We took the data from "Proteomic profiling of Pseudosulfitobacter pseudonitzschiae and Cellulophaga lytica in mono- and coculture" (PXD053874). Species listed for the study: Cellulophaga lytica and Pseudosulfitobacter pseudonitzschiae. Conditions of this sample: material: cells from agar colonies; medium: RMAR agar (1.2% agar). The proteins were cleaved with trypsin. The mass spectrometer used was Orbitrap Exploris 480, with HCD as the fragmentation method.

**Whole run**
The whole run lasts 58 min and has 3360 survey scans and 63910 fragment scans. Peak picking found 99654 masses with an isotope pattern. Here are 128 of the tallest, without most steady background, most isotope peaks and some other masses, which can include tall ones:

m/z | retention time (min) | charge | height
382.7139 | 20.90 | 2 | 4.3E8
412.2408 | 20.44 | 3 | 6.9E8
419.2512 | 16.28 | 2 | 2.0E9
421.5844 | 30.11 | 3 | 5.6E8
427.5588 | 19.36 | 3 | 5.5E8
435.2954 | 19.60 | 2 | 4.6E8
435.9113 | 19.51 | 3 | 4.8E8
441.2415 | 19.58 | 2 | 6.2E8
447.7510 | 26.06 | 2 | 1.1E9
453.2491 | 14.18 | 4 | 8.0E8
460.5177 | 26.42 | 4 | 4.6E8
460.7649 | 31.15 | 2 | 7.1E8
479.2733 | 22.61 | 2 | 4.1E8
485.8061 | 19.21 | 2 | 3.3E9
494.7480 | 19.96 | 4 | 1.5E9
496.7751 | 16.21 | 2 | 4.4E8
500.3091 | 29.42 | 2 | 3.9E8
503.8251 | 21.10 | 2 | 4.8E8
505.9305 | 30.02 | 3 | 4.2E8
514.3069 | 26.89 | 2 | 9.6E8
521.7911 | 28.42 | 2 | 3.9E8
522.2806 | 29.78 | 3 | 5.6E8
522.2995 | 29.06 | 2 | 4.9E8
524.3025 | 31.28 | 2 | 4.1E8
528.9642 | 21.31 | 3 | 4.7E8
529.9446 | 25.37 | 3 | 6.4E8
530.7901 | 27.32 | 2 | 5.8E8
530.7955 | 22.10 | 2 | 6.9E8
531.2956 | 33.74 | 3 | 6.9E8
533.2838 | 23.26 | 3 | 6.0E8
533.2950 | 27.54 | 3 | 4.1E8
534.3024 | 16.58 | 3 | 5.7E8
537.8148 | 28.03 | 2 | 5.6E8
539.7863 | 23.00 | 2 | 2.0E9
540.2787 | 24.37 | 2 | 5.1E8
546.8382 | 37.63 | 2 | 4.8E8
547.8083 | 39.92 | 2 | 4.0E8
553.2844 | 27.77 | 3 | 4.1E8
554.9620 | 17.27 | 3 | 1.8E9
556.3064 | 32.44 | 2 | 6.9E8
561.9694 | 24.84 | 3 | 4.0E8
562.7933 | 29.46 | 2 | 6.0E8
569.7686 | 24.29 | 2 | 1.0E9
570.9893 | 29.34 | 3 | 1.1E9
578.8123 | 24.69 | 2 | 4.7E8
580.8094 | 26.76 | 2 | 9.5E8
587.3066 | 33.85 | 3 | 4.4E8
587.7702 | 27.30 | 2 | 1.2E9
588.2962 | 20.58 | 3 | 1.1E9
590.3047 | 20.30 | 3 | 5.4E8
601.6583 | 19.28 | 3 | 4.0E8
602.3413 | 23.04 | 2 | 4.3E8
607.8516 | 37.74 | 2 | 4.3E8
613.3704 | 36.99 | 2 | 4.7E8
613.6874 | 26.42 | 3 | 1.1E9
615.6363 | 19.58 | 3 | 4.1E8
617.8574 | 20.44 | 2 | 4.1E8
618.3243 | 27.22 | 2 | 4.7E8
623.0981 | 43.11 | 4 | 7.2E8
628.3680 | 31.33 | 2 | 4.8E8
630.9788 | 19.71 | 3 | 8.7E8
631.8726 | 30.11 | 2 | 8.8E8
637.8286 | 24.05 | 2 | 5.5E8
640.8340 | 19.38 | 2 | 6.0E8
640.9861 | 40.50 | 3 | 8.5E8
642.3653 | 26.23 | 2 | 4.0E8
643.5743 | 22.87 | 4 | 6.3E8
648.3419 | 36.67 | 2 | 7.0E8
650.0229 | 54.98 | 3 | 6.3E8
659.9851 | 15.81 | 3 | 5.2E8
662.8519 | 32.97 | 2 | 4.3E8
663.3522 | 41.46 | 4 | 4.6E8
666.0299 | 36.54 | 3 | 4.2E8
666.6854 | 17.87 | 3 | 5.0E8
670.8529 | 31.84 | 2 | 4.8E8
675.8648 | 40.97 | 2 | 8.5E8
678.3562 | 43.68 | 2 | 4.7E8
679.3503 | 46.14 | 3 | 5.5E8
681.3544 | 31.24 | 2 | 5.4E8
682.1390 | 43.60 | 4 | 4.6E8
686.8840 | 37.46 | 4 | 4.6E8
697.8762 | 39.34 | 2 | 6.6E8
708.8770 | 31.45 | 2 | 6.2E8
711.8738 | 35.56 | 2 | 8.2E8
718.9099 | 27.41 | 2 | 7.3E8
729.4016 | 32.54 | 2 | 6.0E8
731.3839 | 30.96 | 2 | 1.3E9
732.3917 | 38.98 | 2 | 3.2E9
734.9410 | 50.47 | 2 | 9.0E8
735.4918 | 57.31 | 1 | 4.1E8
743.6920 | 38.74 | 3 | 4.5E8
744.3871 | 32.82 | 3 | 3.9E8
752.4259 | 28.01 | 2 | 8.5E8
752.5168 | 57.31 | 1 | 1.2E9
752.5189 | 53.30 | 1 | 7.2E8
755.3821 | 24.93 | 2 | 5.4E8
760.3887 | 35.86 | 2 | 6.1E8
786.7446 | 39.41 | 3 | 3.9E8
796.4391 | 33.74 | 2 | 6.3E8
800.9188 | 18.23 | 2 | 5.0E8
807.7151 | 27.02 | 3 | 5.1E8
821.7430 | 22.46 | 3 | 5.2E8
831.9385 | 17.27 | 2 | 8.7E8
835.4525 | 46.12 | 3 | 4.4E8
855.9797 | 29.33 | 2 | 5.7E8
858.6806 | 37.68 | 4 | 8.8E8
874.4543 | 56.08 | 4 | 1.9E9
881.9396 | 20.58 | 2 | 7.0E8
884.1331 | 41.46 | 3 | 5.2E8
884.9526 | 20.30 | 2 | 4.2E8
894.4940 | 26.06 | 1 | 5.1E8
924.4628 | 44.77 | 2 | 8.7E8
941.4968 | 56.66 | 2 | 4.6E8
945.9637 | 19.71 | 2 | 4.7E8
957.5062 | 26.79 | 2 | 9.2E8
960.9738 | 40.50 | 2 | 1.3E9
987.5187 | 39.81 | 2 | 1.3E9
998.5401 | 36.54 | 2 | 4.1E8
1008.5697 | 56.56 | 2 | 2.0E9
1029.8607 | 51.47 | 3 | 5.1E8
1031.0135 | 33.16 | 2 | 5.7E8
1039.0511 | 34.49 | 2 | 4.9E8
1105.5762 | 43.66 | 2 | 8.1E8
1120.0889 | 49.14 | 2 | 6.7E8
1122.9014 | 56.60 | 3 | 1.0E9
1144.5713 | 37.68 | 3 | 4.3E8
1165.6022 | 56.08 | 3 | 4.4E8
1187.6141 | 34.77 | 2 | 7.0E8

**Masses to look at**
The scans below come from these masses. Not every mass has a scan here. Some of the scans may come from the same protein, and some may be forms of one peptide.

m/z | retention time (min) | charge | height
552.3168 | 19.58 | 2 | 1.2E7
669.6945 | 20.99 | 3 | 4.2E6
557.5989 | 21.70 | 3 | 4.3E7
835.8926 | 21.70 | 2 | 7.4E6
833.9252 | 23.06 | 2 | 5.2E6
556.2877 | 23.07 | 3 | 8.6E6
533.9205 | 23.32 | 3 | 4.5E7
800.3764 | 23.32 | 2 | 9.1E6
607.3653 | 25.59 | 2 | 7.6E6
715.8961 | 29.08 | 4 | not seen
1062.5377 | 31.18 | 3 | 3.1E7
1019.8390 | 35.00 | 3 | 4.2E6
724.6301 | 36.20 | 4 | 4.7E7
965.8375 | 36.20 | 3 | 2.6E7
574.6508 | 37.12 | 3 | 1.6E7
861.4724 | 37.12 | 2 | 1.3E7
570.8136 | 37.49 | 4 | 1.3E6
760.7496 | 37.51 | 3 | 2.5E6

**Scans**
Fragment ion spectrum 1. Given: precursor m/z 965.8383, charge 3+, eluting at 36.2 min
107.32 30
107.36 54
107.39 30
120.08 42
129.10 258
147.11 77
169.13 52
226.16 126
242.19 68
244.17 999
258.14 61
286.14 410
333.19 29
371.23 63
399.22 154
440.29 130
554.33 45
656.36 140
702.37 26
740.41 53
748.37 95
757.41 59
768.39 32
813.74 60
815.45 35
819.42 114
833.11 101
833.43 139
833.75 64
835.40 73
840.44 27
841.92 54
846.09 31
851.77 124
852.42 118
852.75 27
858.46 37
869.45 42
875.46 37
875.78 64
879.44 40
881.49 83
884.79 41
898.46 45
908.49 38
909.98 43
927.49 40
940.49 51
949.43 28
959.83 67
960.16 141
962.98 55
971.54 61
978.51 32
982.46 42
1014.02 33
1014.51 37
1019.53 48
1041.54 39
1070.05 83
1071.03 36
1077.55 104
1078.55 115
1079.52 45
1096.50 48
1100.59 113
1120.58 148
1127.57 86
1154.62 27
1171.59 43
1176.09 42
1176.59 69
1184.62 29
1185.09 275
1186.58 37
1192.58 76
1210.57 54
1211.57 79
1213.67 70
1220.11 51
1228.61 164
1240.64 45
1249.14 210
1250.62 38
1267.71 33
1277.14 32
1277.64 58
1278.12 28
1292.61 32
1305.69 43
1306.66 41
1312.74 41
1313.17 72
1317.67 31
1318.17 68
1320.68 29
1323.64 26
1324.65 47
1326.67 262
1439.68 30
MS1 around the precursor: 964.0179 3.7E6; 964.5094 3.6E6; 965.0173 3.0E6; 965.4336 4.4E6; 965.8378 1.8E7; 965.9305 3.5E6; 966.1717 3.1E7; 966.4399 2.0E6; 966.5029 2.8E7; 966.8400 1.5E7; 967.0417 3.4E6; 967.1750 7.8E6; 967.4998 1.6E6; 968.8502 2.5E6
Assignment: GDIIKETTLEIFNTKDHAEWNPVPK - 99%
From: 4Fe-4S ferredoxin iron-sulfur binding domain-containing protein (Celly_1857, F0RCI3)
Ion assignments:
Imm-F: 120.08
y1-H2O: 129.10
y1: 147.11
y2-H2O: 226.16
internal IK: 242.19
y2: 244.17
a3: 258.14
b3: 286.14
a4: 371.23
b4: 399.22
y4: 440.29
y5: 554.33
b6: 656.36
y6: 740.41
b7: 757.41
y13++: 768.39
b8-H2O: 840.44
y14++: 841.92
y7-NH3: 852.42
b8: 858.46
y7: 869.45
y15++: 898.46
y23+++: 908.49
b16++: 909.98
y8: 940.49
prec-H2O+++: 959.83
prec-NH3+++: 960.16
y16++: 962.98
b9: 971.54
b17++: 978.51
b18++: 1014.02
y17++: 1019.53
y18++: 1070.05
y9: 1077.55
b19++: 1078.55
b10: 1100.59
y19++: 1120.58
b20++: 1171.59
y20-H2O++: 1176.09
y20-NH3++: 1176.59
y20++: 1185.09
y10: 1192.58
b11: 1213.67
b21-NH3++: 1220.11
b21++: 1228.61
y21-NH3++: 1240.64
y21++: 1249.14
b22++: 1277.14
b22++ isotope: 1277.64
y22++: 1305.69
b23-H2O++: 1317.67
b23-NH3++: 1318.17
y11: 1320.68
b23++: 1326.67

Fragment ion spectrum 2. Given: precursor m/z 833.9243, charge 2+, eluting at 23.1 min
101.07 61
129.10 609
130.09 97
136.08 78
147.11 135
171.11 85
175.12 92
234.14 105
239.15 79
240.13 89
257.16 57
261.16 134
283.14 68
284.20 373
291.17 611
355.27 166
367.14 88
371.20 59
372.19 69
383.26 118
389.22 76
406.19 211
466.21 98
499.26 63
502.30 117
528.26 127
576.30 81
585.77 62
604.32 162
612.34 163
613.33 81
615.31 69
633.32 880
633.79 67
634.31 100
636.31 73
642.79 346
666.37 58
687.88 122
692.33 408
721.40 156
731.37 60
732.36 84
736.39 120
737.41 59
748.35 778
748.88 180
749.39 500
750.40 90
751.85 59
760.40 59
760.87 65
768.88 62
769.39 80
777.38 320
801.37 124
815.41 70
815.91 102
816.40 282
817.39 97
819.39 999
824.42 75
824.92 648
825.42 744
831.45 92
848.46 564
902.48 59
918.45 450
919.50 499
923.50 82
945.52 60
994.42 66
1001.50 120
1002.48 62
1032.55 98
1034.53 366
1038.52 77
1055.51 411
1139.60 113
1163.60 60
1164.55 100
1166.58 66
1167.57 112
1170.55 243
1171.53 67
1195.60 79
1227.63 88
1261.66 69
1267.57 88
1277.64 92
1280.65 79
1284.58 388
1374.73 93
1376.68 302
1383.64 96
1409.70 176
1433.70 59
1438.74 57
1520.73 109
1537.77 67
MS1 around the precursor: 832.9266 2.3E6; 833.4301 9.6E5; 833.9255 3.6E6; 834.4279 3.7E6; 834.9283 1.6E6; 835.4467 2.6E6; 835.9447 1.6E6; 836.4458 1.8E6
Assignment: LGLVNDHVAN(+0.98)GGLDGSK - 99%
From: 4Fe-4S ferredoxin iron-sulfur binding domain-containing protein (Celly_1857, F0RCI3)
Ion assignments:
y1-H2O: 129.10
y1-NH3: 130.09
y1: 147.11
b2: 171.11
y2: 234.14
b3: 284.20
y3: 291.17
a4: 355.27
internal NDH: 367.14
b4: 383.26
y4: 406.19
internal VNDH: 466.21
y11++: 528.26
y6: 576.30
y12++: 585.77
b6: 612.34
y7-H2O: 615.31
y7: 633.32
y13-H2O++: 633.79
y13++: 642.79
y14++: 692.33
a7: 721.40
b7-NH3: 732.36
y8: 748.35
y15++: 748.88
b7: 749.39
b16++: 760.87
y16-NH3++: 768.88
y16++: 777.38
y9-H2O: 801.37
y9: 819.39
prec-H2O++: 824.92
prec-NH3++: 825.42
b8: 848.46
b9-NH3: 902.48
y10: 918.45
b9: 919.50
b10: 1034.53
y11: 1055.51
y12: 1170.55
b13: 1261.66
y13: 1284.58
b14: 1376.68
y14: 1383.64
b15: 1433.70
b16: 1520.73

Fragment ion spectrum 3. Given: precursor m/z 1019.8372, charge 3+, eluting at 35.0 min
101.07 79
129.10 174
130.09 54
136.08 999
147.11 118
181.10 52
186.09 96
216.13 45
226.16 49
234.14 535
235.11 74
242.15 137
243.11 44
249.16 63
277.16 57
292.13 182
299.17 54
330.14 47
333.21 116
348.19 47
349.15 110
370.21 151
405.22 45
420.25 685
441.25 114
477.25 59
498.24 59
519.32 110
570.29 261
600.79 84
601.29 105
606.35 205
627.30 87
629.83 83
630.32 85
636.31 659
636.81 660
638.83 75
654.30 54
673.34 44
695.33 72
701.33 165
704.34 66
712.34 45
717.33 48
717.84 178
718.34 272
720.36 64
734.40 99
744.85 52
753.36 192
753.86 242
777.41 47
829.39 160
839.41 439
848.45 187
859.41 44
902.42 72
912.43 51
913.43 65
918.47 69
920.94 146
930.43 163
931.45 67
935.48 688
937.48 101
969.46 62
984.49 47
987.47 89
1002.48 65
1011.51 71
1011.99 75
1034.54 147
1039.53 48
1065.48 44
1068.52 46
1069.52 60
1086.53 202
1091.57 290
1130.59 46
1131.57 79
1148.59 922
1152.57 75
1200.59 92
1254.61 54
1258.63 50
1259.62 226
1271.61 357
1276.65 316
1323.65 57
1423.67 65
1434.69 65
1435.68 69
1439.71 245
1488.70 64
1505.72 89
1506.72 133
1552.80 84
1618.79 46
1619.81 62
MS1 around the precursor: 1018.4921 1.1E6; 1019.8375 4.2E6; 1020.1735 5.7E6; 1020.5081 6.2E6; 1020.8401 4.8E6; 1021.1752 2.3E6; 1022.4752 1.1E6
Assignment: AGLQAEMQTGVNAYALYQGGVSNQSVSVSK - 99%
From: 4Fe-4S ferredoxin iron-sulfur binding domain-containing protein (Celly_1857, F0RCI3)
Ion assignments:
a2: 101.07
y1-H2O: 129.10
y1-NH3: 130.09
Imm-Y: 136.08
y1: 147.11
internal NA: 186.09
y2-H2O: 216.13
y2: 234.14
internal AY: 235.11
b3: 242.15
internal NQ: 243.11
internal LY-CO: 249.16
internal LY: 277.16
internal YQ: 292.13
internal GLQ: 299.17
internal SNQ: 330.14
y3: 333.21
internal YAL: 348.19
internal NAY: 349.15
b4: 370.21
internal LYQ: 405.22
y4: 420.25
b5: 441.25
y5: 519.32
b6: 570.29
y6: 606.35
y13-H2O++: 629.83
y13-NH3++: 630.32
y13++: 638.83
a7: 673.34
b7: 701.33
y14++: 720.36
y7: 734.40
b8: 829.39
y8: 848.45
b9-H2O: 912.43
y9-NH3: 918.47
b9: 930.43
y9: 935.48
b10: 987.47
y10: 1034.54
b11-H2O: 1068.52
b11-H2O isotope: 1069.52
b11: 1086.53
y11: 1091.57
y12-H2O: 1130.59
y12-NH3: 1131.57
y12: 1148.59
b12: 1200.59
y13-H2O: 1258.63
y13-NH3: 1259.62
b13: 1271.61
y13: 1276.65
y14: 1439.71
b15-NH3: 1488.70
b15: 1505.72
b15 isotope: 1506.72
y15: 1552.80
b16: 1618.79
b16 isotope: 1619.81

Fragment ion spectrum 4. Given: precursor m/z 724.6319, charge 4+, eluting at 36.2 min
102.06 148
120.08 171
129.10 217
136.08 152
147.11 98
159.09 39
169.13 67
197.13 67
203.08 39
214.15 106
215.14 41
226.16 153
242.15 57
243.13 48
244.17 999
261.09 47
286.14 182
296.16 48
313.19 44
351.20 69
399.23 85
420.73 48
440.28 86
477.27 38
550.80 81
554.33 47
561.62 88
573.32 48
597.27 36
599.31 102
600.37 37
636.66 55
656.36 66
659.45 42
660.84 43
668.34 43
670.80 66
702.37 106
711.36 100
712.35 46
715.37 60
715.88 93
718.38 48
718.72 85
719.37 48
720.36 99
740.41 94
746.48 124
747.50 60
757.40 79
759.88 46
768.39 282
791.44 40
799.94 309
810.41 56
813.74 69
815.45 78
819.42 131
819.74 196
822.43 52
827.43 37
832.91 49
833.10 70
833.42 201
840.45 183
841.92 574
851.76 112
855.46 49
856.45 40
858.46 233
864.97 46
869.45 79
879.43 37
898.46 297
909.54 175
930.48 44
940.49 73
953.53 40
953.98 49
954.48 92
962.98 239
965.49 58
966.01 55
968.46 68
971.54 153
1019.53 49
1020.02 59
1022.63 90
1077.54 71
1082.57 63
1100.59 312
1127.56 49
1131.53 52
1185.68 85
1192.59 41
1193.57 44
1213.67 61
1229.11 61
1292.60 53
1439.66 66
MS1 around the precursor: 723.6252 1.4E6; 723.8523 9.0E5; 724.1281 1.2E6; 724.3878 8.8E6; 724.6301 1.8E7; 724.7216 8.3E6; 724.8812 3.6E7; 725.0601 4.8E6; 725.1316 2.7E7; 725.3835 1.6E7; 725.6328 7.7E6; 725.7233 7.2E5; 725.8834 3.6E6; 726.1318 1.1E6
Same neutral mass as scan 1, in a different charge state and at about the same time. Recurring here: that scan's y8, y9, y10, y13++, y14++, y15++, y16++ and y17++.
Assignment: GDIIKETTLEIFNTKDHAEWNPVPK - 99%
From: 4Fe-4S ferredoxin iron-sulfur binding domain-containing protein (Celly_1857, F0RCI3)
Ion assignments:
Imm-E: 102.06
Imm-F: 120.08
y1-H2O: 129.10
y1: 147.11
Imm-W: 159.09
internal PV-CO: 169.13
internal PV: 197.13
internal TL: 215.14
y2-H2O: 226.16
internal LE: 243.13
y2: 244.17
b3: 286.14
b4: 399.23
b8-H2O++: 420.73
y4: 440.28
b9-H2O++: 477.27
b10++: 550.80
y5: 554.33
y14+++: 561.62
y15+++: 599.31
b6: 656.36
y11++: 660.84
y12-H2O++: 702.37
y12++: 711.36
b19+++: 719.37
prec-NH3++++: 720.36
y6: 740.41
b7: 757.40
y13-NH3++: 759.88
y13++: 768.39
b21+++: 819.42
y14-H2O++: 832.91
y21+++: 833.10
b8-H2O: 840.45
y14++: 841.92
b22+++: 851.76
b8: 858.46
y7: 869.45
y15++: 898.46
y8: 940.49
b9-H2O: 953.53
y16-H2O++: 953.98
y16-NH3++: 954.48
y16++: 962.98
b9: 971.54
y17++: 1019.53
y9: 1077.54
b10-H2O: 1082.57
b10: 1100.59
a11: 1185.68
y10: 1192.59
b11: 1213.67
Likely also present: QLAMEPSASAYLYSASLKLK, 3+, precursor 724.39. Ions: b2 242.15, b3 313.19, y6 659.45, y7 746.48, y8 909.54, y9 1022.63

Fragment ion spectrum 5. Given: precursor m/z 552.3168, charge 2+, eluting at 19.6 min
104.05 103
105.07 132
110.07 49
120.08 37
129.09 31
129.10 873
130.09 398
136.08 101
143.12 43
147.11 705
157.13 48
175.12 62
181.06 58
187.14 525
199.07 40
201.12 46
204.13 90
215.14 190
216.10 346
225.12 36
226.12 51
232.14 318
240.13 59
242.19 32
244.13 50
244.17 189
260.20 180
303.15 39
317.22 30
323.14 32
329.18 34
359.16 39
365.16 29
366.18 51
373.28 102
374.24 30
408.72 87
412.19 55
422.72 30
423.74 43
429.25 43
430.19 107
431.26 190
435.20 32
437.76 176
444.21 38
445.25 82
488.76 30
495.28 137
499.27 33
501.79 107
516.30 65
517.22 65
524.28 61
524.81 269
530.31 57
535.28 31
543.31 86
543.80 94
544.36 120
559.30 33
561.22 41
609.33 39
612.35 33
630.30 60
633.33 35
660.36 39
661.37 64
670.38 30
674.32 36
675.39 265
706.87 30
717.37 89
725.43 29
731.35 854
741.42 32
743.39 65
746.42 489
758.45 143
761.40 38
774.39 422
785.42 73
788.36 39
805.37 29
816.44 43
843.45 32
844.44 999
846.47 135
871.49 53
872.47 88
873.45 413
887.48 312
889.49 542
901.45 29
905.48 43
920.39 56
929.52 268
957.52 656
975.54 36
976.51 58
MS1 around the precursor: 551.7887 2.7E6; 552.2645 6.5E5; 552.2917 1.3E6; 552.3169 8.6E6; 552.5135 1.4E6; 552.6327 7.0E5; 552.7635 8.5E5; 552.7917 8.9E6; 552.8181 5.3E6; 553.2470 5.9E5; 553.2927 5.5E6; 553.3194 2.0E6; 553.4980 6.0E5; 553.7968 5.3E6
Assignment: TLMGRGDIIK - 99%
From: 4Fe-4S ferredoxin iron-sulfur binding domain-containing protein (Celly_1857, F0RCI3)
Ion assignments:
Imm-M: 104.05
y1-H2O: 129.10
y1-NH3: 130.09
y1: 147.11
a2: 187.14
b2: 215.14
y2-H2O: 242.19
y2: 260.20
b7++: 366.18
y3: 373.28
b8++: 422.72
y8++: 445.25
y9++: 501.79
prec-H2O++: 543.31
b5: 559.30
b7: 731.35
y7-NH3: 741.42
y7: 758.45
a8: 816.44
b8: 844.44
y8-H2O: 871.49
y8-NH3: 872.47
y8: 889.49
a9: 929.52
b9: 957.52
Likely also present: DDKAMIGGLGK, 2+, precursor 552.79. Ions: y2 204.13, y3 317.22, b3 359.16, y4 374.24, b4 430.19, y5 431.26, b6 674.32, y7 675.39, y8 746.42, b8 788.36, b9 901.45

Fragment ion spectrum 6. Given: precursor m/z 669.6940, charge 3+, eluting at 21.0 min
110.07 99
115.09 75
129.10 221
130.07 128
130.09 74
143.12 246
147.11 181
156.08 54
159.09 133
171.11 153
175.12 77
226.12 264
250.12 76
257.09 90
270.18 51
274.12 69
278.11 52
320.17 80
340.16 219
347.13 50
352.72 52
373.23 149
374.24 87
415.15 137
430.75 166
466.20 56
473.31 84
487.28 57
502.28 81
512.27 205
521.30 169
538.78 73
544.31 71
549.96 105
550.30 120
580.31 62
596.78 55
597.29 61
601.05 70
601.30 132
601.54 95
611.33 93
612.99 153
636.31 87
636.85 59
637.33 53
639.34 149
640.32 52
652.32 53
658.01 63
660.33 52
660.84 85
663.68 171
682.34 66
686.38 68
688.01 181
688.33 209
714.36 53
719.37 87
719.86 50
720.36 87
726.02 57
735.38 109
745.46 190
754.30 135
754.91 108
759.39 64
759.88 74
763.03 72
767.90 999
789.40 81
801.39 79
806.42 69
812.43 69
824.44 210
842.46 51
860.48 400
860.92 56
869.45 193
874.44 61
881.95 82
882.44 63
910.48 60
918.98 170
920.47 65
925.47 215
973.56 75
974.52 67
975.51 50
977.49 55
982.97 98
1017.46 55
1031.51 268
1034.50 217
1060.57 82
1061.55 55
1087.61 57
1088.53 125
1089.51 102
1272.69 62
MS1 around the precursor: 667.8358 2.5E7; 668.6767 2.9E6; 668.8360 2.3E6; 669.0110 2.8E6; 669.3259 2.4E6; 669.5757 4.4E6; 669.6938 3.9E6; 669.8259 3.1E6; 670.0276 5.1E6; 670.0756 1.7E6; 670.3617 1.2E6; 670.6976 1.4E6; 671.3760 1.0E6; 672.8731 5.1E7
Assignment: GLVNDHVANGGLDGSKVNLK - 99%
From: 4Fe-4S ferredoxin iron-sulfur binding domain-containing protein (Celly_1857, F0RCI3)
Ion assignments:
Imm-H: 110.07
y1-H2O: 129.10
y1-NH3: 130.09
a2: 143.12
y1: 147.11
b2: 171.11
b3: 270.18
y7++: 373.23
y3: 374.24
y8++: 430.75
y4: 473.31
y11++: 544.31
y18+++: 612.99
b6: 636.31
y13++: 636.85
b14++: 660.33
y14++: 686.38
b7: 735.38
y7: 745.46
y15++: 754.91
b8: 806.42
y16++: 812.43
y8: 860.48
y17-NH3++: 860.92
y17++: 869.45
b18++: 874.44
y18-NH3++: 910.48
y18++: 918.98
b9: 920.47
b10: 977.49
b11-NH3: 1017.46
b11: 1034.50
y11: 1087.61
y13: 1272.69

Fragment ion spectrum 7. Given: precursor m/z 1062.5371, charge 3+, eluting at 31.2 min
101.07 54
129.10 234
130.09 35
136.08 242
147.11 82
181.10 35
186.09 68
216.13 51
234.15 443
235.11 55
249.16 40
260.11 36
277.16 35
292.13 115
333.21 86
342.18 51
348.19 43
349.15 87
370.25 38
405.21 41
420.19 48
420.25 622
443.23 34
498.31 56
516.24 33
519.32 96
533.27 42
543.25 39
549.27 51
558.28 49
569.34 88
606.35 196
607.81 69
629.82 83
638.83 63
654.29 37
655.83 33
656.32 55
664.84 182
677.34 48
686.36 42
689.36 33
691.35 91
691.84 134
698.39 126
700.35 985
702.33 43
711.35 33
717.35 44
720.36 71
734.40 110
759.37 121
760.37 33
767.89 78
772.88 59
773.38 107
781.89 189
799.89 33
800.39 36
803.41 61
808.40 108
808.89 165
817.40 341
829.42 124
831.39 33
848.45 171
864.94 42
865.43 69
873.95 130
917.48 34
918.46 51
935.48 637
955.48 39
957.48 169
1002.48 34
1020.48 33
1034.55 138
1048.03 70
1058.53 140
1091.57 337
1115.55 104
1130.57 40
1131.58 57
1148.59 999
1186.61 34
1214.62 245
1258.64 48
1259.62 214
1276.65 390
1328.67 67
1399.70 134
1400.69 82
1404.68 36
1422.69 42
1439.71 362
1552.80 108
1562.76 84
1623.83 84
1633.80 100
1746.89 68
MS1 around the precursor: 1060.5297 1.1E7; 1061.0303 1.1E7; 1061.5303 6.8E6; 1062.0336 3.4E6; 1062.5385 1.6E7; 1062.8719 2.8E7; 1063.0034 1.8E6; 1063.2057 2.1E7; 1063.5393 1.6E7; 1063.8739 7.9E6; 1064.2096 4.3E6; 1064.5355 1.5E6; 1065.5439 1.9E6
Compared with scan 3, this peptide measures about 128.10 Da heavier. Shared peaks include scan 3's y10, y11, y12, y13, y13++, y14, y14++ and y15. Shifted by that mass: scan 3's b3 to 370.25 (b4 here), b4 to 498.31 (b5 here), b5 to 569.34 (b6 here), b6 to 698.39 (b7 here), b7 to 829.42 (b8 here).
Assignment: KAGLQAEMQTGVNAYALYQGGVSNQSVSVSK - 99%
From: 4Fe-4S ferredoxin iron-sulfur binding domain-containing protein (Celly_1857, F0RCI3)
Ion assignments:
Imm-Q: 101.07
y1-H2O: 129.10
y1-NH3: 130.09
Imm-Y: 136.08
y1: 147.11
internal NA: 186.09
y2-H2O: 216.13
y2: 234.15
internal AY: 235.11
internal LY-CO: 249.16
internal MQ: 260.11
internal LY: 277.16
internal YQ: 292.13
y3: 333.21
internal GVNA: 342.18
internal YAL: 348.19
internal NAY: 349.15
b4: 370.25
internal LYQ: 405.21
internal NAYA: 420.19
y4: 420.25
b5: 498.31
y5: 519.32
b11-H2O++: 549.27
b11++: 558.28
b6: 569.34
y6: 606.35
b12++: 607.81
y13-H2O++: 629.82
y13++: 638.83
b13-H2O++: 655.83
b13-NH3++: 656.32
b13++: 664.84
b14-H2O++: 691.35
b14-NH3++: 691.84
b7: 698.39
b14++: 700.35
y14++: 720.36
y7: 734.40
b15-H2O++: 772.88
b15-NH3++: 773.38
b15++: 781.89
y16-H2O++: 803.41
b16-H2O++: 808.40
b16-NH3++: 808.89
b16++: 817.40
b8: 829.42
y8: 848.45
b17-H2O++: 864.94
b17-NH3++: 865.43
b17++: 873.95
y9-NH3: 918.46
y9: 935.48
b18++: 955.48
b9: 957.48
y10: 1034.55
b20++: 1048.03
b10: 1058.53
y11: 1091.57
b11: 1115.55
y12-H2O: 1130.57
y12: 1148.59
b12: 1214.62
y13-H2O: 1258.64
y13-NH3: 1259.62
y13: 1276.65
b13: 1328.67
b14: 1399.70
y14-NH3: 1422.69
y14: 1439.71
y15: 1552.80
b15: 1562.76
y16: 1623.83
b16: 1633.80
b17: 1746.89

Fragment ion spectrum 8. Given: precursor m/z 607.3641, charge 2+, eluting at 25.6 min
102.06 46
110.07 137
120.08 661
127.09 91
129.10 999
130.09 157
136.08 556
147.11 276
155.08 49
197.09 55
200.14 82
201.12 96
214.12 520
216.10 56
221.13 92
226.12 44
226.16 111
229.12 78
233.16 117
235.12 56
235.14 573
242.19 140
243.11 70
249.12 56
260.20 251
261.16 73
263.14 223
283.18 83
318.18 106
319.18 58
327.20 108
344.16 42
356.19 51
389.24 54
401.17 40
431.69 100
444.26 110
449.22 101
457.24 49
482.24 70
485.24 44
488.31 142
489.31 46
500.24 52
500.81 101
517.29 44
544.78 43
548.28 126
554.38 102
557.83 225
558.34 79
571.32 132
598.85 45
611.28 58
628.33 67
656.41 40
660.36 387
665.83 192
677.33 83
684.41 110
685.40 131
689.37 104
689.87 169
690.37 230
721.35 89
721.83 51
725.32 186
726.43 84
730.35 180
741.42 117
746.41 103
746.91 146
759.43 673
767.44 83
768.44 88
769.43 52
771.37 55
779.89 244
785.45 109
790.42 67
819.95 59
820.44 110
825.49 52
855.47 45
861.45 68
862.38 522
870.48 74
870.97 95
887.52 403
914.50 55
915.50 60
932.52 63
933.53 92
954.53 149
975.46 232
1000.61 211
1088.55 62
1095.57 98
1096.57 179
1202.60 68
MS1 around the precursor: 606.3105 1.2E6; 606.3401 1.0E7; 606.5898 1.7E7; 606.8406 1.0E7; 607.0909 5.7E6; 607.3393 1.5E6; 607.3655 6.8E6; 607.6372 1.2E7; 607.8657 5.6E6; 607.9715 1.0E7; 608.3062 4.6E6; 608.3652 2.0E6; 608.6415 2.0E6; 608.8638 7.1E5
Assignment: VNLKVGN(+0.98)VELK - 98%
From: 4Fe-4S ferredoxin iron-sulfur binding domain-containing protein (Celly_1857, F0RCI3)
Ion assignments:
Imm-E: 102.06
y1-H2O: 129.10
y1-NH3: 130.09
y1: 147.11
b2-NH3: 197.09
b2: 214.12
y2-H2O: 242.19
y2: 260.20
b3: 327.20
y3: 389.24
internal GN(+0.98)VE: 401.17
y8++: 444.26
y4: 488.31
y9++: 500.81
y10++: 557.83
prec-NH3++: 598.85
y6: 660.36
y7-H2O: 741.42
y7: 759.43
b8: 825.49
y8: 887.52
b9: 954.53
y9: 1000.61

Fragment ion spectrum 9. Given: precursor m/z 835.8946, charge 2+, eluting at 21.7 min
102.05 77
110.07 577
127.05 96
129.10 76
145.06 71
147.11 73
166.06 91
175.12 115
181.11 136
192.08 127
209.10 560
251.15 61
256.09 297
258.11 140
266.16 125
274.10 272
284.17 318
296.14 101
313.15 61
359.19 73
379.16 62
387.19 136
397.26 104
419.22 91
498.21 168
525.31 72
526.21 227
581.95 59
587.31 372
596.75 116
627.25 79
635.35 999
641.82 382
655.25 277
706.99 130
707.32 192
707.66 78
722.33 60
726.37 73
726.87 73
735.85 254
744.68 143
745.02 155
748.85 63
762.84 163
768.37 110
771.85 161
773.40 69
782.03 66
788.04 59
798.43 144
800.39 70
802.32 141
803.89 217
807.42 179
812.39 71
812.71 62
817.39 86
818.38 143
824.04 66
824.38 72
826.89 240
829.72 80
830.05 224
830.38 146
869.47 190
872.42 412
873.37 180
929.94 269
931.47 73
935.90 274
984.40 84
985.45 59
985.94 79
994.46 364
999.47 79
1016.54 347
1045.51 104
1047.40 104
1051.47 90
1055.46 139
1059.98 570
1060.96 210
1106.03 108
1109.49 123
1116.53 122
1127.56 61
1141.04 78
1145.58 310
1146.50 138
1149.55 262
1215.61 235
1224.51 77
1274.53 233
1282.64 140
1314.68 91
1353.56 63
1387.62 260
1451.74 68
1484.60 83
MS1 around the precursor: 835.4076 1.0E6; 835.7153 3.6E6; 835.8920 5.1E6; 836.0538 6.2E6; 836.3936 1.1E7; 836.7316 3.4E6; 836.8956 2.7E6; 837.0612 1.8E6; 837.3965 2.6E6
Assignment: AEGMHEFAC[+71.0371]VQLHK - 90%
From: 4Fe-4S ferredoxin iron-sulfur binding domain-containing protein (Celly_1857, F0RCI3)
Ion assignments:
Imm-E: 102.05
Imm-H: 110.07
y1-H2O: 129.10
y1: 147.11
b3: 258.11
y2-H2O: 266.16
y2: 284.17
y3: 397.26
a5: 498.21
y4: 525.31
b5: 526.21
a6: 627.25
y10++: 641.82
b6: 655.25
y12++: 735.85
b13++: 762.84
y6: 798.43
b7: 802.32
prec-H2O++: 826.89
y7: 869.47
y8: 1016.54
b9: 1047.40
y9-H2O: 1127.56
y9: 1145.58
b11: 1274.53
y10: 1282.64
b12: 1387.62
Likely also present: AHSTGSEDNGVHVGINGTWPASGQK, 3+, precursor 836.06. Ions: b2 209.10, b3 296.14, y4 419.22, y6 587.31, y7 773.40, y9 931.47, y10 1045.51, y12 1215.61, y13 1314.68, y14 1451.74

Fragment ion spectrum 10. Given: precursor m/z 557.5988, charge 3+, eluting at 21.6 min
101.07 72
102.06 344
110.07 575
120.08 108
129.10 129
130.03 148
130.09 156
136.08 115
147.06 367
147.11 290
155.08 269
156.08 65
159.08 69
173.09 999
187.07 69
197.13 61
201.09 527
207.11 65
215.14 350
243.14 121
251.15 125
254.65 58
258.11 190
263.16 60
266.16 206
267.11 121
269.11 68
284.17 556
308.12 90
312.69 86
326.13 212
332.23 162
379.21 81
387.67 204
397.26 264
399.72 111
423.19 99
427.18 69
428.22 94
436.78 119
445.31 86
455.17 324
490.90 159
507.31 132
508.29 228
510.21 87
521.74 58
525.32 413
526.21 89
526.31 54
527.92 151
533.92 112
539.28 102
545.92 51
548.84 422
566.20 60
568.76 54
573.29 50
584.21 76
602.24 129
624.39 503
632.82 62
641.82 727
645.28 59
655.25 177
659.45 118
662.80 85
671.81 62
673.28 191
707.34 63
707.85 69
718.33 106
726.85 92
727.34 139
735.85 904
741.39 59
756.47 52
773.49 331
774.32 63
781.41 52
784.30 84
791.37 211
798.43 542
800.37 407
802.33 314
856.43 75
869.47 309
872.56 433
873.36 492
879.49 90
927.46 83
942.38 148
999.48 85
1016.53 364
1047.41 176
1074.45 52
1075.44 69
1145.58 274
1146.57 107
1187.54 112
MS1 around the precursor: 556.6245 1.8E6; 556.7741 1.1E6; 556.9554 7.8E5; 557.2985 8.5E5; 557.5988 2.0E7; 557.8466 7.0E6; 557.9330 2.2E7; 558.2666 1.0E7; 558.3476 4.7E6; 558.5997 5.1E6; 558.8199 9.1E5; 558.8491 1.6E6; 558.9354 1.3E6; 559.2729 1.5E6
Same neutral mass as scan 9, in a different charge state and at about the same time. Shared peaks include scan 9's y3, y4, y6, y7, y8, y9, y10++ and y12++.
Assignment: AEGMHEFAC[+71.0371]VQLHK - 90%
From: 4Fe-4S ferredoxin iron-sulfur binding domain-containing protein (Celly_1857, F0RCI3)
Ion assignments:
Imm-Q: 101.07
Imm-E: 102.06
Imm-H: 110.07
Imm-F: 120.08
y1-H2O: 129.10
y1-NH3: 130.09
y1: 147.11
internal EG-CO: 159.08
a2: 173.09
internal EG: 187.07
b2: 201.09
internal LH: 251.15
y4-NH3++: 254.65
b3: 258.11
y4++: 263.16
y2-H2O: 266.16
internal HE: 267.11
internal MH: 269.11
y2: 284.17
y5++: 312.69
internal GMH: 326.13
internal QLH: 379.21
y3: 397.26
y6++: 399.72
internal EGMH: 455.17
y12+++: 490.90
y4-H2O: 507.31
y4-NH3: 508.29
y4: 525.32
b5: 526.21
y13+++: 533.92
y9++: 573.29
y5: 624.39
y10-H2O++: 632.82
y10++: 641.82
b6: 655.25
y11++: 707.34
y11++ isotope: 707.85
y12-H2O++: 726.85
y12-NH3++: 727.34
y12++: 735.85
a7: 774.32
y6-NH3: 781.41
b7-H2O: 784.30
y13-H2O++: 791.37
y6: 798.43
y13++: 800.37
b7: 802.33
y7: 869.47
b8: 873.36
y8: 1016.53
b9: 1047.41
y9: 1145.58
Likely also present: EIVNTLIGKK, 2+, precursor 557.85. Ions: b2 243.14, y3 332.23, y4 445.31, y6 659.45, y7 773.49, y8 872.56

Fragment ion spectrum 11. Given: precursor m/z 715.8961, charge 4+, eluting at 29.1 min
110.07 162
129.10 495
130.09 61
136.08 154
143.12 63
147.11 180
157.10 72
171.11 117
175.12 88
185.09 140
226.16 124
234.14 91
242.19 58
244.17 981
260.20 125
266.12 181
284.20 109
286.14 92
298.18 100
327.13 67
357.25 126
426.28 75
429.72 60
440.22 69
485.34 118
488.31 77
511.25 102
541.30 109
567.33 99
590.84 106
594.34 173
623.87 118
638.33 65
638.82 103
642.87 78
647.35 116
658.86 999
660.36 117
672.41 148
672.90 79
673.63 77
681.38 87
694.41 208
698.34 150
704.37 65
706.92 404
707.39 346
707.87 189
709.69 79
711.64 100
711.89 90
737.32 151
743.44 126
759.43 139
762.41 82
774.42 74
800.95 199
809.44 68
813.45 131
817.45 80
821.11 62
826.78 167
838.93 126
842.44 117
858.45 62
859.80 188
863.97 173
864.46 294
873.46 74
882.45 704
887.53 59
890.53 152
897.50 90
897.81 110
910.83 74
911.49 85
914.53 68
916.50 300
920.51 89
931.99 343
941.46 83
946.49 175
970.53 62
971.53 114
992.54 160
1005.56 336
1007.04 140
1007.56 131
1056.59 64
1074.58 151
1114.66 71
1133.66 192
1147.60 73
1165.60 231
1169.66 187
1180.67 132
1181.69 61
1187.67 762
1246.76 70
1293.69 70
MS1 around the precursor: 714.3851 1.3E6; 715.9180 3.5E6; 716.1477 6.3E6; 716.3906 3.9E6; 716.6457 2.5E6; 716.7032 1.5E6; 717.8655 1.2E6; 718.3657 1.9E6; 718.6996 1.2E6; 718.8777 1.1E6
Against scan 2, this peptide measures about 1193.72 Da heavier. The peaks in common include scan 2's b2, b3 and y1.
Assignment: LGLVNDHVANGGLDGSKVNLKVGN(+0.98)VELK - 95%
From: 4Fe-4S ferredoxin iron-sulfur binding domain-containing protein (Celly_1857, F0RCI3)
Ion assignments:
Imm-H: 110.07
y1-H2O: 129.10
y1-NH3: 130.09
a2: 143.12
y1: 147.11
b2: 171.11
y2-H2O: 242.19
y2: 260.20
b3: 284.20
y4: 488.31
y6: 660.36
b15-H2O++: 707.87
prec-NH3++++: 711.64
prec-NH3++++ isotope: 711.89
y14++: 743.44
y7: 759.43
y15++: 800.95
y24+++: 826.78
y25+++: 859.80
y8: 887.53
y26+++: 897.50
y18++: 914.53
y27+++: 916.50
y19++: 971.53
y20++: 1007.04
y21++: 1056.59
y10: 1114.66
b12: 1147.60

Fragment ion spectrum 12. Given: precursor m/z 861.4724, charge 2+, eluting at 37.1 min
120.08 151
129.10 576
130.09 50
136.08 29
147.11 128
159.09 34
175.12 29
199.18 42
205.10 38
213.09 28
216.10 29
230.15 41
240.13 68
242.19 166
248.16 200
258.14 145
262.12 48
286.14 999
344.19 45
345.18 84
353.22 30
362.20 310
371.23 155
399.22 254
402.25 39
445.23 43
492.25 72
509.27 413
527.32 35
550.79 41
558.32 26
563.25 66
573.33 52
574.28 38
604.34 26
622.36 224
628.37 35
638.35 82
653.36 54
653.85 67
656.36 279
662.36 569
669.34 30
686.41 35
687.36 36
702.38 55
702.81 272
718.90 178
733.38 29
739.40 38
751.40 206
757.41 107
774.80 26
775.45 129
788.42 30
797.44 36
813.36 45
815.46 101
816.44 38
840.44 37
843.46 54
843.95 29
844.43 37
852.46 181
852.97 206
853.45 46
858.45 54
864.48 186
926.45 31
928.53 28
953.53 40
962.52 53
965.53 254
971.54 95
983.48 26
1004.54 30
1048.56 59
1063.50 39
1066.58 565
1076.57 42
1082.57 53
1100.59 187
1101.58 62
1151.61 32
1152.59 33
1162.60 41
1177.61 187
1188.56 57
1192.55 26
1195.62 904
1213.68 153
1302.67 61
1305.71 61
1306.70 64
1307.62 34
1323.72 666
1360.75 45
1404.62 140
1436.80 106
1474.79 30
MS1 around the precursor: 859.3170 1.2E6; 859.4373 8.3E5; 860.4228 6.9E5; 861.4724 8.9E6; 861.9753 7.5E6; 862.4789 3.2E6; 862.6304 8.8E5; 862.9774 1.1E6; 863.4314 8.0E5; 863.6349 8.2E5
Compared with scan 1, the neutral mass is about 1173.56 Da lighter. The peaks in common include scan 1's b4, b6, b7, b8, b9, b10, b11 and y1. Shifted by that mass, divided by the ion's charge: scan 1's y21++ to 662.36 (y11++ here), y22++ to 718.90 (y12++ here).
Assignment: GDIIKETTLEIFNTK - 99%
From: 4Fe-4S ferredoxin iron-sulfur binding domain-containing protein (Celly_1857, F0RCI3)
Ion assignments:
Imm-F: 120.08
y1-H2O: 129.10
y1-NH3: 130.09
y1: 147.11
internal NT: 216.10
y2-H2O: 230.15
internal IK: 242.19
y2: 248.16
a3: 258.14
internal FN: 262.12
b3: 286.14
y3-NH3: 345.18
y3: 362.20
a4: 371.23
b4: 399.22
internal ETTL: 445.23
y4-NH3: 492.25
y4: 509.27
b5: 527.32
b10++: 550.79
y5-H2O: 604.34
y5: 622.36
a6: 628.37
b6-H2O: 638.35
y11-H2O++: 653.36
y11-NH3++: 653.85
b6: 656.36
y11++: 662.36
y12++: 718.90
y6-H2O: 733.38
b7-H2O: 739.40
y6: 751.40
b7: 757.41
y13++: 775.45
b14++: 788.42
b8-H2O: 840.44
prec-H2O++: 852.46
prec-H2O++ isotope: 852.97
b8: 858.45
y7: 864.48
b9-H2O: 953.53
y8: 965.53
b9: 971.54
y9-H2O: 1048.56
y9: 1066.58
b10-H2O: 1082.57
b10: 1100.59
y10-H2O: 1177.61
y10: 1195.62
b11: 1213.68
y11-H2O: 1305.71
y11-NH3: 1306.70
y11: 1323.72
y12: 1436.80
b13: 1474.79

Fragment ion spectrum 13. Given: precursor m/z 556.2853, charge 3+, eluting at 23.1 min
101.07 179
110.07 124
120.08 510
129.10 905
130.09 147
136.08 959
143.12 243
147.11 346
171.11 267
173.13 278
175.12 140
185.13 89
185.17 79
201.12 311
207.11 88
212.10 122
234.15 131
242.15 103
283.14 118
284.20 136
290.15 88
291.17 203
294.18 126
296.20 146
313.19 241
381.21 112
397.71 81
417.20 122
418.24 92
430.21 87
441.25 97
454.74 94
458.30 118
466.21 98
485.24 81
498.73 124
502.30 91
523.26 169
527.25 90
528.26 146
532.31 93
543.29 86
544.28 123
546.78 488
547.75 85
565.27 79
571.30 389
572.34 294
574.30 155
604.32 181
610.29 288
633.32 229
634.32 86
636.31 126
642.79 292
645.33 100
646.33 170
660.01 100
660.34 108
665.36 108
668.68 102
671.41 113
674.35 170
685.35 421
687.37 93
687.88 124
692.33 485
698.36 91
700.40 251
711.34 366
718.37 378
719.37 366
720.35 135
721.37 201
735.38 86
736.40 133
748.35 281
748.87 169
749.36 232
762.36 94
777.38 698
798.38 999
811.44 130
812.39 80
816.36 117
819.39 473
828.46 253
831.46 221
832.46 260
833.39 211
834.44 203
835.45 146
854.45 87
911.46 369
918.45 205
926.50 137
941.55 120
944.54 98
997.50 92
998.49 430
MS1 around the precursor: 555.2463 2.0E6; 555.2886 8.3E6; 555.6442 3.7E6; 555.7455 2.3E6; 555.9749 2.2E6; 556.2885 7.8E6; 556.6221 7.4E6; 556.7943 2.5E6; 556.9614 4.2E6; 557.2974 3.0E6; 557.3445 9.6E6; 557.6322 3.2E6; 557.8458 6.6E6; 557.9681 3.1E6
Same neutral mass as scan 2, at another charge and at about the same time. The peaks in common include that scan's y8, y9, y10, y11++, y13++, y14++, y15++ and y16++.
Assignment: LGLVNDHVAN(+0.98)GGLDGSK - 99%
From: 4Fe-4S ferredoxin iron-sulfur binding domain-containing protein (Celly_1857, F0RCI3)
Ion assignments:
Imm-H: 110.07
y1-H2O: 129.10
y1-NH3: 130.09
a2: 143.12
y1: 147.11
b2: 171.11
y2: 234.15
b3: 284.20
y3: 291.17
internal VNDH: 466.21
y11++: 528.26
y7: 633.32
y13++: 642.79
y14++: 692.33
y8: 748.35
y15++: 748.87
y16++: 777.38
y9: 819.39
y10: 918.45

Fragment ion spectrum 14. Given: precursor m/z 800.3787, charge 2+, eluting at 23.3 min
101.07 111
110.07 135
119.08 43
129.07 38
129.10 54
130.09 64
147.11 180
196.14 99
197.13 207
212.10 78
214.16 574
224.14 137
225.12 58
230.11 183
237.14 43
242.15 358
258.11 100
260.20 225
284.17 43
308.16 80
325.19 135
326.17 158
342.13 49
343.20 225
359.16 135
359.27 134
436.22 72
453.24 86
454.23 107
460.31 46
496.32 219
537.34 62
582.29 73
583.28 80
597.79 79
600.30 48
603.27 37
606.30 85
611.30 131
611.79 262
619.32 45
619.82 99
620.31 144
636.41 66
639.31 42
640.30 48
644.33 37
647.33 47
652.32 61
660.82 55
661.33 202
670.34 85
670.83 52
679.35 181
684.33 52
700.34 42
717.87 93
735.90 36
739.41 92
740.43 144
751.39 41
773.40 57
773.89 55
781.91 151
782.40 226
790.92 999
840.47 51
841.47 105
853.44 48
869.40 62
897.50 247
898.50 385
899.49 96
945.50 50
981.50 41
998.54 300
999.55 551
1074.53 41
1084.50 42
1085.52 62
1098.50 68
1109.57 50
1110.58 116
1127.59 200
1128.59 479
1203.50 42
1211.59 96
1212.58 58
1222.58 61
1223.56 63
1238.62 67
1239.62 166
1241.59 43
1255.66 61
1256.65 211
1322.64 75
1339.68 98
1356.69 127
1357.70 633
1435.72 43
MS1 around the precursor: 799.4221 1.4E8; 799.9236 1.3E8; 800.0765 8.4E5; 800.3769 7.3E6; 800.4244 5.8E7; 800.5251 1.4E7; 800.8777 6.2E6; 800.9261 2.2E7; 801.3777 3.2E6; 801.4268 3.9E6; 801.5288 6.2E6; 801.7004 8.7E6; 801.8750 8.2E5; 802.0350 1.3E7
Relative to scan 10, the neutral mass is about 71.03 Da lighter. The peaks in common include that scan's b3, y1 and y2. Shifted by that mass, divided by the ion's charge: scan 10's y8 to 945.50, y10++ to 606.30, y12++ to 700.34.
Assignment: AEGMHEFACVQLHK - 85%; anything else - 15%
From: 4Fe-4S ferredoxin iron-sulfur binding domain-containing protein (Celly_1857, F0RCI3)
Ion assignments:
Imm-Q: 101.07
Imm-H: 110.07
y1-H2O: 129.10
y1-NH3: 130.09
y1: 147.11
a3: 230.11
b3: 258.11
y2: 284.17
y10-NH3++: 597.79
y10++: 606.30
y12++: 700.34
y8: 945.50
b11: 1203.50
y10: 1211.59

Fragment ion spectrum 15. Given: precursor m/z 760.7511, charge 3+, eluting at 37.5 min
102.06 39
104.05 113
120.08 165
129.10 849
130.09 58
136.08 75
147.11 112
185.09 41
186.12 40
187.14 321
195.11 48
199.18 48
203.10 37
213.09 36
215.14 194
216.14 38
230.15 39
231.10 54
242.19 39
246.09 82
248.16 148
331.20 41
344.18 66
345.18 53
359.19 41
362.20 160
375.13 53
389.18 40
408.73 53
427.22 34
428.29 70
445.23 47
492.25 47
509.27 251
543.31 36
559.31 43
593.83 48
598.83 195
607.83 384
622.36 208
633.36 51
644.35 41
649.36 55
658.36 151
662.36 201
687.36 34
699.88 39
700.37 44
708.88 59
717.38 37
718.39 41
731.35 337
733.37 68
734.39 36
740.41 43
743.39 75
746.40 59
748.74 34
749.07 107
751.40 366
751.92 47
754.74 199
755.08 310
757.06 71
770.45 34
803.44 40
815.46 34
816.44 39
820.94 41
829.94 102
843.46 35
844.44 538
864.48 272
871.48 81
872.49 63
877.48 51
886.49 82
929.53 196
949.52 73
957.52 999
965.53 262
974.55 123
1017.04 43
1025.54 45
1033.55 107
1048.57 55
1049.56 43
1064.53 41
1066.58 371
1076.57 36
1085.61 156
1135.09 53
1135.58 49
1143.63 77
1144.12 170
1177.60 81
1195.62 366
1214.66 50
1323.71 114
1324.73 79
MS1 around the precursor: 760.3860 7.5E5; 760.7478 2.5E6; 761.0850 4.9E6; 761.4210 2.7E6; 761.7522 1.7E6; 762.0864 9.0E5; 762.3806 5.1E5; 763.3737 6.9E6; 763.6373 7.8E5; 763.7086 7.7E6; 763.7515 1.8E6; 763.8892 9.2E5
Relative to scan 12, this peptide measures about 558.30 Da heavier. Shared peaks include that scan's y5, y6, y7, y8, y9, y10, y11 and y11++. Moved by the same mass, divided by the ion's charge: scan 12's b3 to 844.44 (b8 here), b4 to 957.52 (b9 here), b5 to 1085.61 (b10 here), b6 to 1214.66 (b11 here), b10++ to 829.94 (b15++ here).
Assignment: TLMGRGDIIKETTLEIFNTK - 99%
From: 4Fe-4S ferredoxin iron-sulfur binding domain-containing protein (Celly_1857, F0RCI3)
Ion assignments:
Imm-E: 102.06
Imm-M: 104.05
Imm-F: 120.08
y1-H2O: 129.10
y1-NH3: 130.09
y1: 147.11
internal TT-H2O: 185.09
a2: 187.14
internal TT: 203.10
internal ET-H2O: 213.09
b2: 215.14
y2-H2O: 230.15
internal ET: 231.10
internal IK: 242.19
y2: 248.16
internal TLE: 344.18
y3-NH3: 345.18
internal KET: 359.19
y3: 362.20
internal ETTL: 445.23
y4-NH3: 492.25
y4: 509.27
b10++: 543.31
b5: 559.31
b11-H2O++: 598.83
b11++: 607.83
y5: 622.36
b12-H2O++: 649.36
b12++: 658.36
y11++: 662.36
b13-H2O++: 699.88
b13-H2O++ isotope: 700.37
b13++: 708.88
b7: 731.35
y6: 751.40
prec-H2O+++: 754.74
prec-NH3+++: 755.08
a8: 816.44
b15-H2O++: 820.94
b15++: 829.94
b8: 844.44
y7: 864.48
b16-H2O++: 877.48
b16++: 886.49
a9: 929.53
b9: 957.52
y8: 965.53
b18++: 1017.04
y18++: 1033.55
y9-H2O: 1048.57
y9-NH3: 1049.56
y9: 1066.58
b10: 1085.61
y10-H2O: 1177.60
y10: 1195.62
b11: 1214.66
y11: 1323.71

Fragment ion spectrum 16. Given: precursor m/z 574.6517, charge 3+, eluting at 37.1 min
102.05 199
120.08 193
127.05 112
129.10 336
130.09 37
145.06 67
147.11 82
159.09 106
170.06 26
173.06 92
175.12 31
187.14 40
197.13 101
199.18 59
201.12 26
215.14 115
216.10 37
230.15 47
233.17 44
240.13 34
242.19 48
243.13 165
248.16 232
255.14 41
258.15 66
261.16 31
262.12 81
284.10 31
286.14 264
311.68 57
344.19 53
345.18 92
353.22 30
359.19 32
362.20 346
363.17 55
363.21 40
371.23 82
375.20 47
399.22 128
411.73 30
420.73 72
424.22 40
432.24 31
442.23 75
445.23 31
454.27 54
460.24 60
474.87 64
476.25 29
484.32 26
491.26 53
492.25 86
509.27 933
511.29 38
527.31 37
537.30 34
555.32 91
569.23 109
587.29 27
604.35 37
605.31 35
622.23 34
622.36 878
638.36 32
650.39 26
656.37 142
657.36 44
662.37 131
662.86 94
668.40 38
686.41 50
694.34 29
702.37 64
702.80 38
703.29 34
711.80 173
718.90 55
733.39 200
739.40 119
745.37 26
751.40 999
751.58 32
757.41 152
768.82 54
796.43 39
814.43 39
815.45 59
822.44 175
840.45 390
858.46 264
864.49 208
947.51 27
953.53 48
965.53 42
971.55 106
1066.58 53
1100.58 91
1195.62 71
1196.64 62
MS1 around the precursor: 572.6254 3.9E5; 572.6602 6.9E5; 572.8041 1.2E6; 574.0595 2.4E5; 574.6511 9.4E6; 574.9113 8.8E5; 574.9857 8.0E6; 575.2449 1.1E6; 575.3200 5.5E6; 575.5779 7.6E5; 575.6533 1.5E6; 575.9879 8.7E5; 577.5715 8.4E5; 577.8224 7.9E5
Same neutral mass as scan 12, in a different charge state and at about the same time. Recurring here: scan 12's y5, y6, y7, y8, y9, y10, y11++ and y12++.
Assignment: GDIIKETTLEIFNTK - 99%
From: 4Fe-4S ferredoxin iron-sulfur binding domain-containing protein (Celly_1857, F0RCI3)
Ion assignments:
Imm-E: 102.05
Imm-F: 120.08
y1-H2O: 129.10
y1-NH3: 130.09
a2: 145.06
y1: 147.11
b2: 173.06
internal TL-CO: 187.14
internal TL-H2O: 197.13
internal TL: 215.14
internal NT: 216.10
y2-H2O: 230.15
internal IF-CO: 233.17
internal IK: 242.19
internal LE: 243.13
y2: 248.16
y4++: 255.14
a3: 258.15
internal IF: 261.16
internal FN: 262.12
b3: 286.14
y5++: 311.68
y3-H2O: 344.19
y3-NH3: 345.18
internal KET: 359.19
y3: 362.20
internal FNT: 363.17
a4: 371.23
internal IFN: 375.20
b4: 399.22
b8-H2O++: 420.73
internal KETT: 460.24
internal IFNT: 476.25
internal IIKE: 484.32
y4-H2O: 491.26
y4-NH3: 492.25
y4: 509.27
b5: 527.31
y5-H2O: 604.35
y5: 622.36
b6-H2O: 638.36
b6: 656.37
y11++: 662.37
y12++: 718.90
y6-H2O: 733.39
b7-H2O: 739.40
y6: 751.40
b7: 757.41
b8-H2O: 840.45
b8: 858.46
y7: 864.49
y8-H2O: 947.51
b9-H2O: 953.53
y8: 965.53
b9: 971.55
y9: 1066.58
b10: 1100.58
y10: 1195.62
b11-NH3: 1196.64

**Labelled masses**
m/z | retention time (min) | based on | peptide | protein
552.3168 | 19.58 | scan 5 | TLMGRGDIIK | 4Fe-4S ferredoxin iron-sulfur binding domain-containing protein (F0RCI3)
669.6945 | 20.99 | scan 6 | GLVNDHVANGGLDGSKVNLK | 4Fe-4S ferredoxin iron-sulfur binding domain-containing protein (F0RCI3)
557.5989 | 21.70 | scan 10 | AEGMHEFAC[+71.0371]VQLHK | 4Fe-4S ferredoxin iron-sulfur binding domain-containing protein (F0RCI3)
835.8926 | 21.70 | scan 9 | AEGMHEFAC[+71.0371]VQLHK | 4Fe-4S ferredoxin iron-sulfur binding domain-containing protein (F0RCI3)
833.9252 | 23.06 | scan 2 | LGLVNDHVAN(+0.98)GGLDGSK | 4Fe-4S ferredoxin iron-sulfur binding domain-containing protein (F0RCI3)
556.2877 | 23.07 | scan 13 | LGLVNDHVAN(+0.98)GGLDGSK | 4Fe-4S ferredoxin iron-sulfur binding domain-containing protein (F0RCI3)
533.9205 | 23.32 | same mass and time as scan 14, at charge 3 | AEGMHEFACVQLHK | 4Fe-4S ferredoxin iron-sulfur binding domain-containing protein (F0RCI3)
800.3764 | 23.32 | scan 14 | AEGMHEFACVQLHK | 4Fe-4S ferredoxin iron-sulfur binding domain-containing protein (F0RCI3)
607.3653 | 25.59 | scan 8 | VNLKVGN(+0.98)VELK | 4Fe-4S ferredoxin iron-sulfur binding domain-containing protein (F0RCI3)
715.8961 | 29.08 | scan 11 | LGLVNDHVANGGLDGSKVNLKVGN(+0.98)VELK | 4Fe-4S ferredoxin iron-sulfur binding domain-containing protein (F0RCI3)
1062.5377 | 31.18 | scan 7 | KAGLQAEMQTGVNAYALYQGGVSNQSVSVSK | 4Fe-4S ferredoxin iron-sulfur binding domain-containing protein (F0RCI3)
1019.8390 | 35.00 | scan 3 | AGLQAEMQTGVNAYALYQGGVSNQSVSVSK | 4Fe-4S ferredoxin iron-sulfur binding domain-containing protein (F0RCI3)
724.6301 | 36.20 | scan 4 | GDIIKETTLEIFNTKDHAEWNPVPK | 4Fe-4S ferredoxin iron-sulfur binding domain-containing protein (F0RCI3)
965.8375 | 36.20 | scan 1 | GDIIKETTLEIFNTKDHAEWNPVPK | 4Fe-4S ferredoxin iron-sulfur binding domain-containing protein (F0RCI3)
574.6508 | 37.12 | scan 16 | GDIIKETTLEIFNTK | 4Fe-4S ferredoxin iron-sulfur binding domain-containing protein (F0RCI3)
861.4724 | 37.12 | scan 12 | GDIIKETTLEIFNTK | 4Fe-4S ferredoxin iron-sulfur binding domain-containing protein (F0RCI3)
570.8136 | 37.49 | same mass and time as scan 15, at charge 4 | TLMGRGDIIKETTLEIFNTK | 4Fe-4S ferredoxin iron-sulfur binding domain-containing protein (F0RCI3)
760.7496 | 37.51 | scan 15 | TLMGRGDIIKETTLEIFNTK | 4Fe-4S ferredoxin iron-sulfur binding domain-containing protein (F0RCI3)

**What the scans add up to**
- Scans 1, 2, 3, 4, 5, 6, 7, 8, 9, 10, 11, 12, 13, 14, 15 and 16: 11 peptides of 4Fe-4S ferredoxin iron-sulfur binding domain-containing protein (Celly_1857, F0RCI3). These scans cover residues 620-647 and 671-745 of its 1041 residues.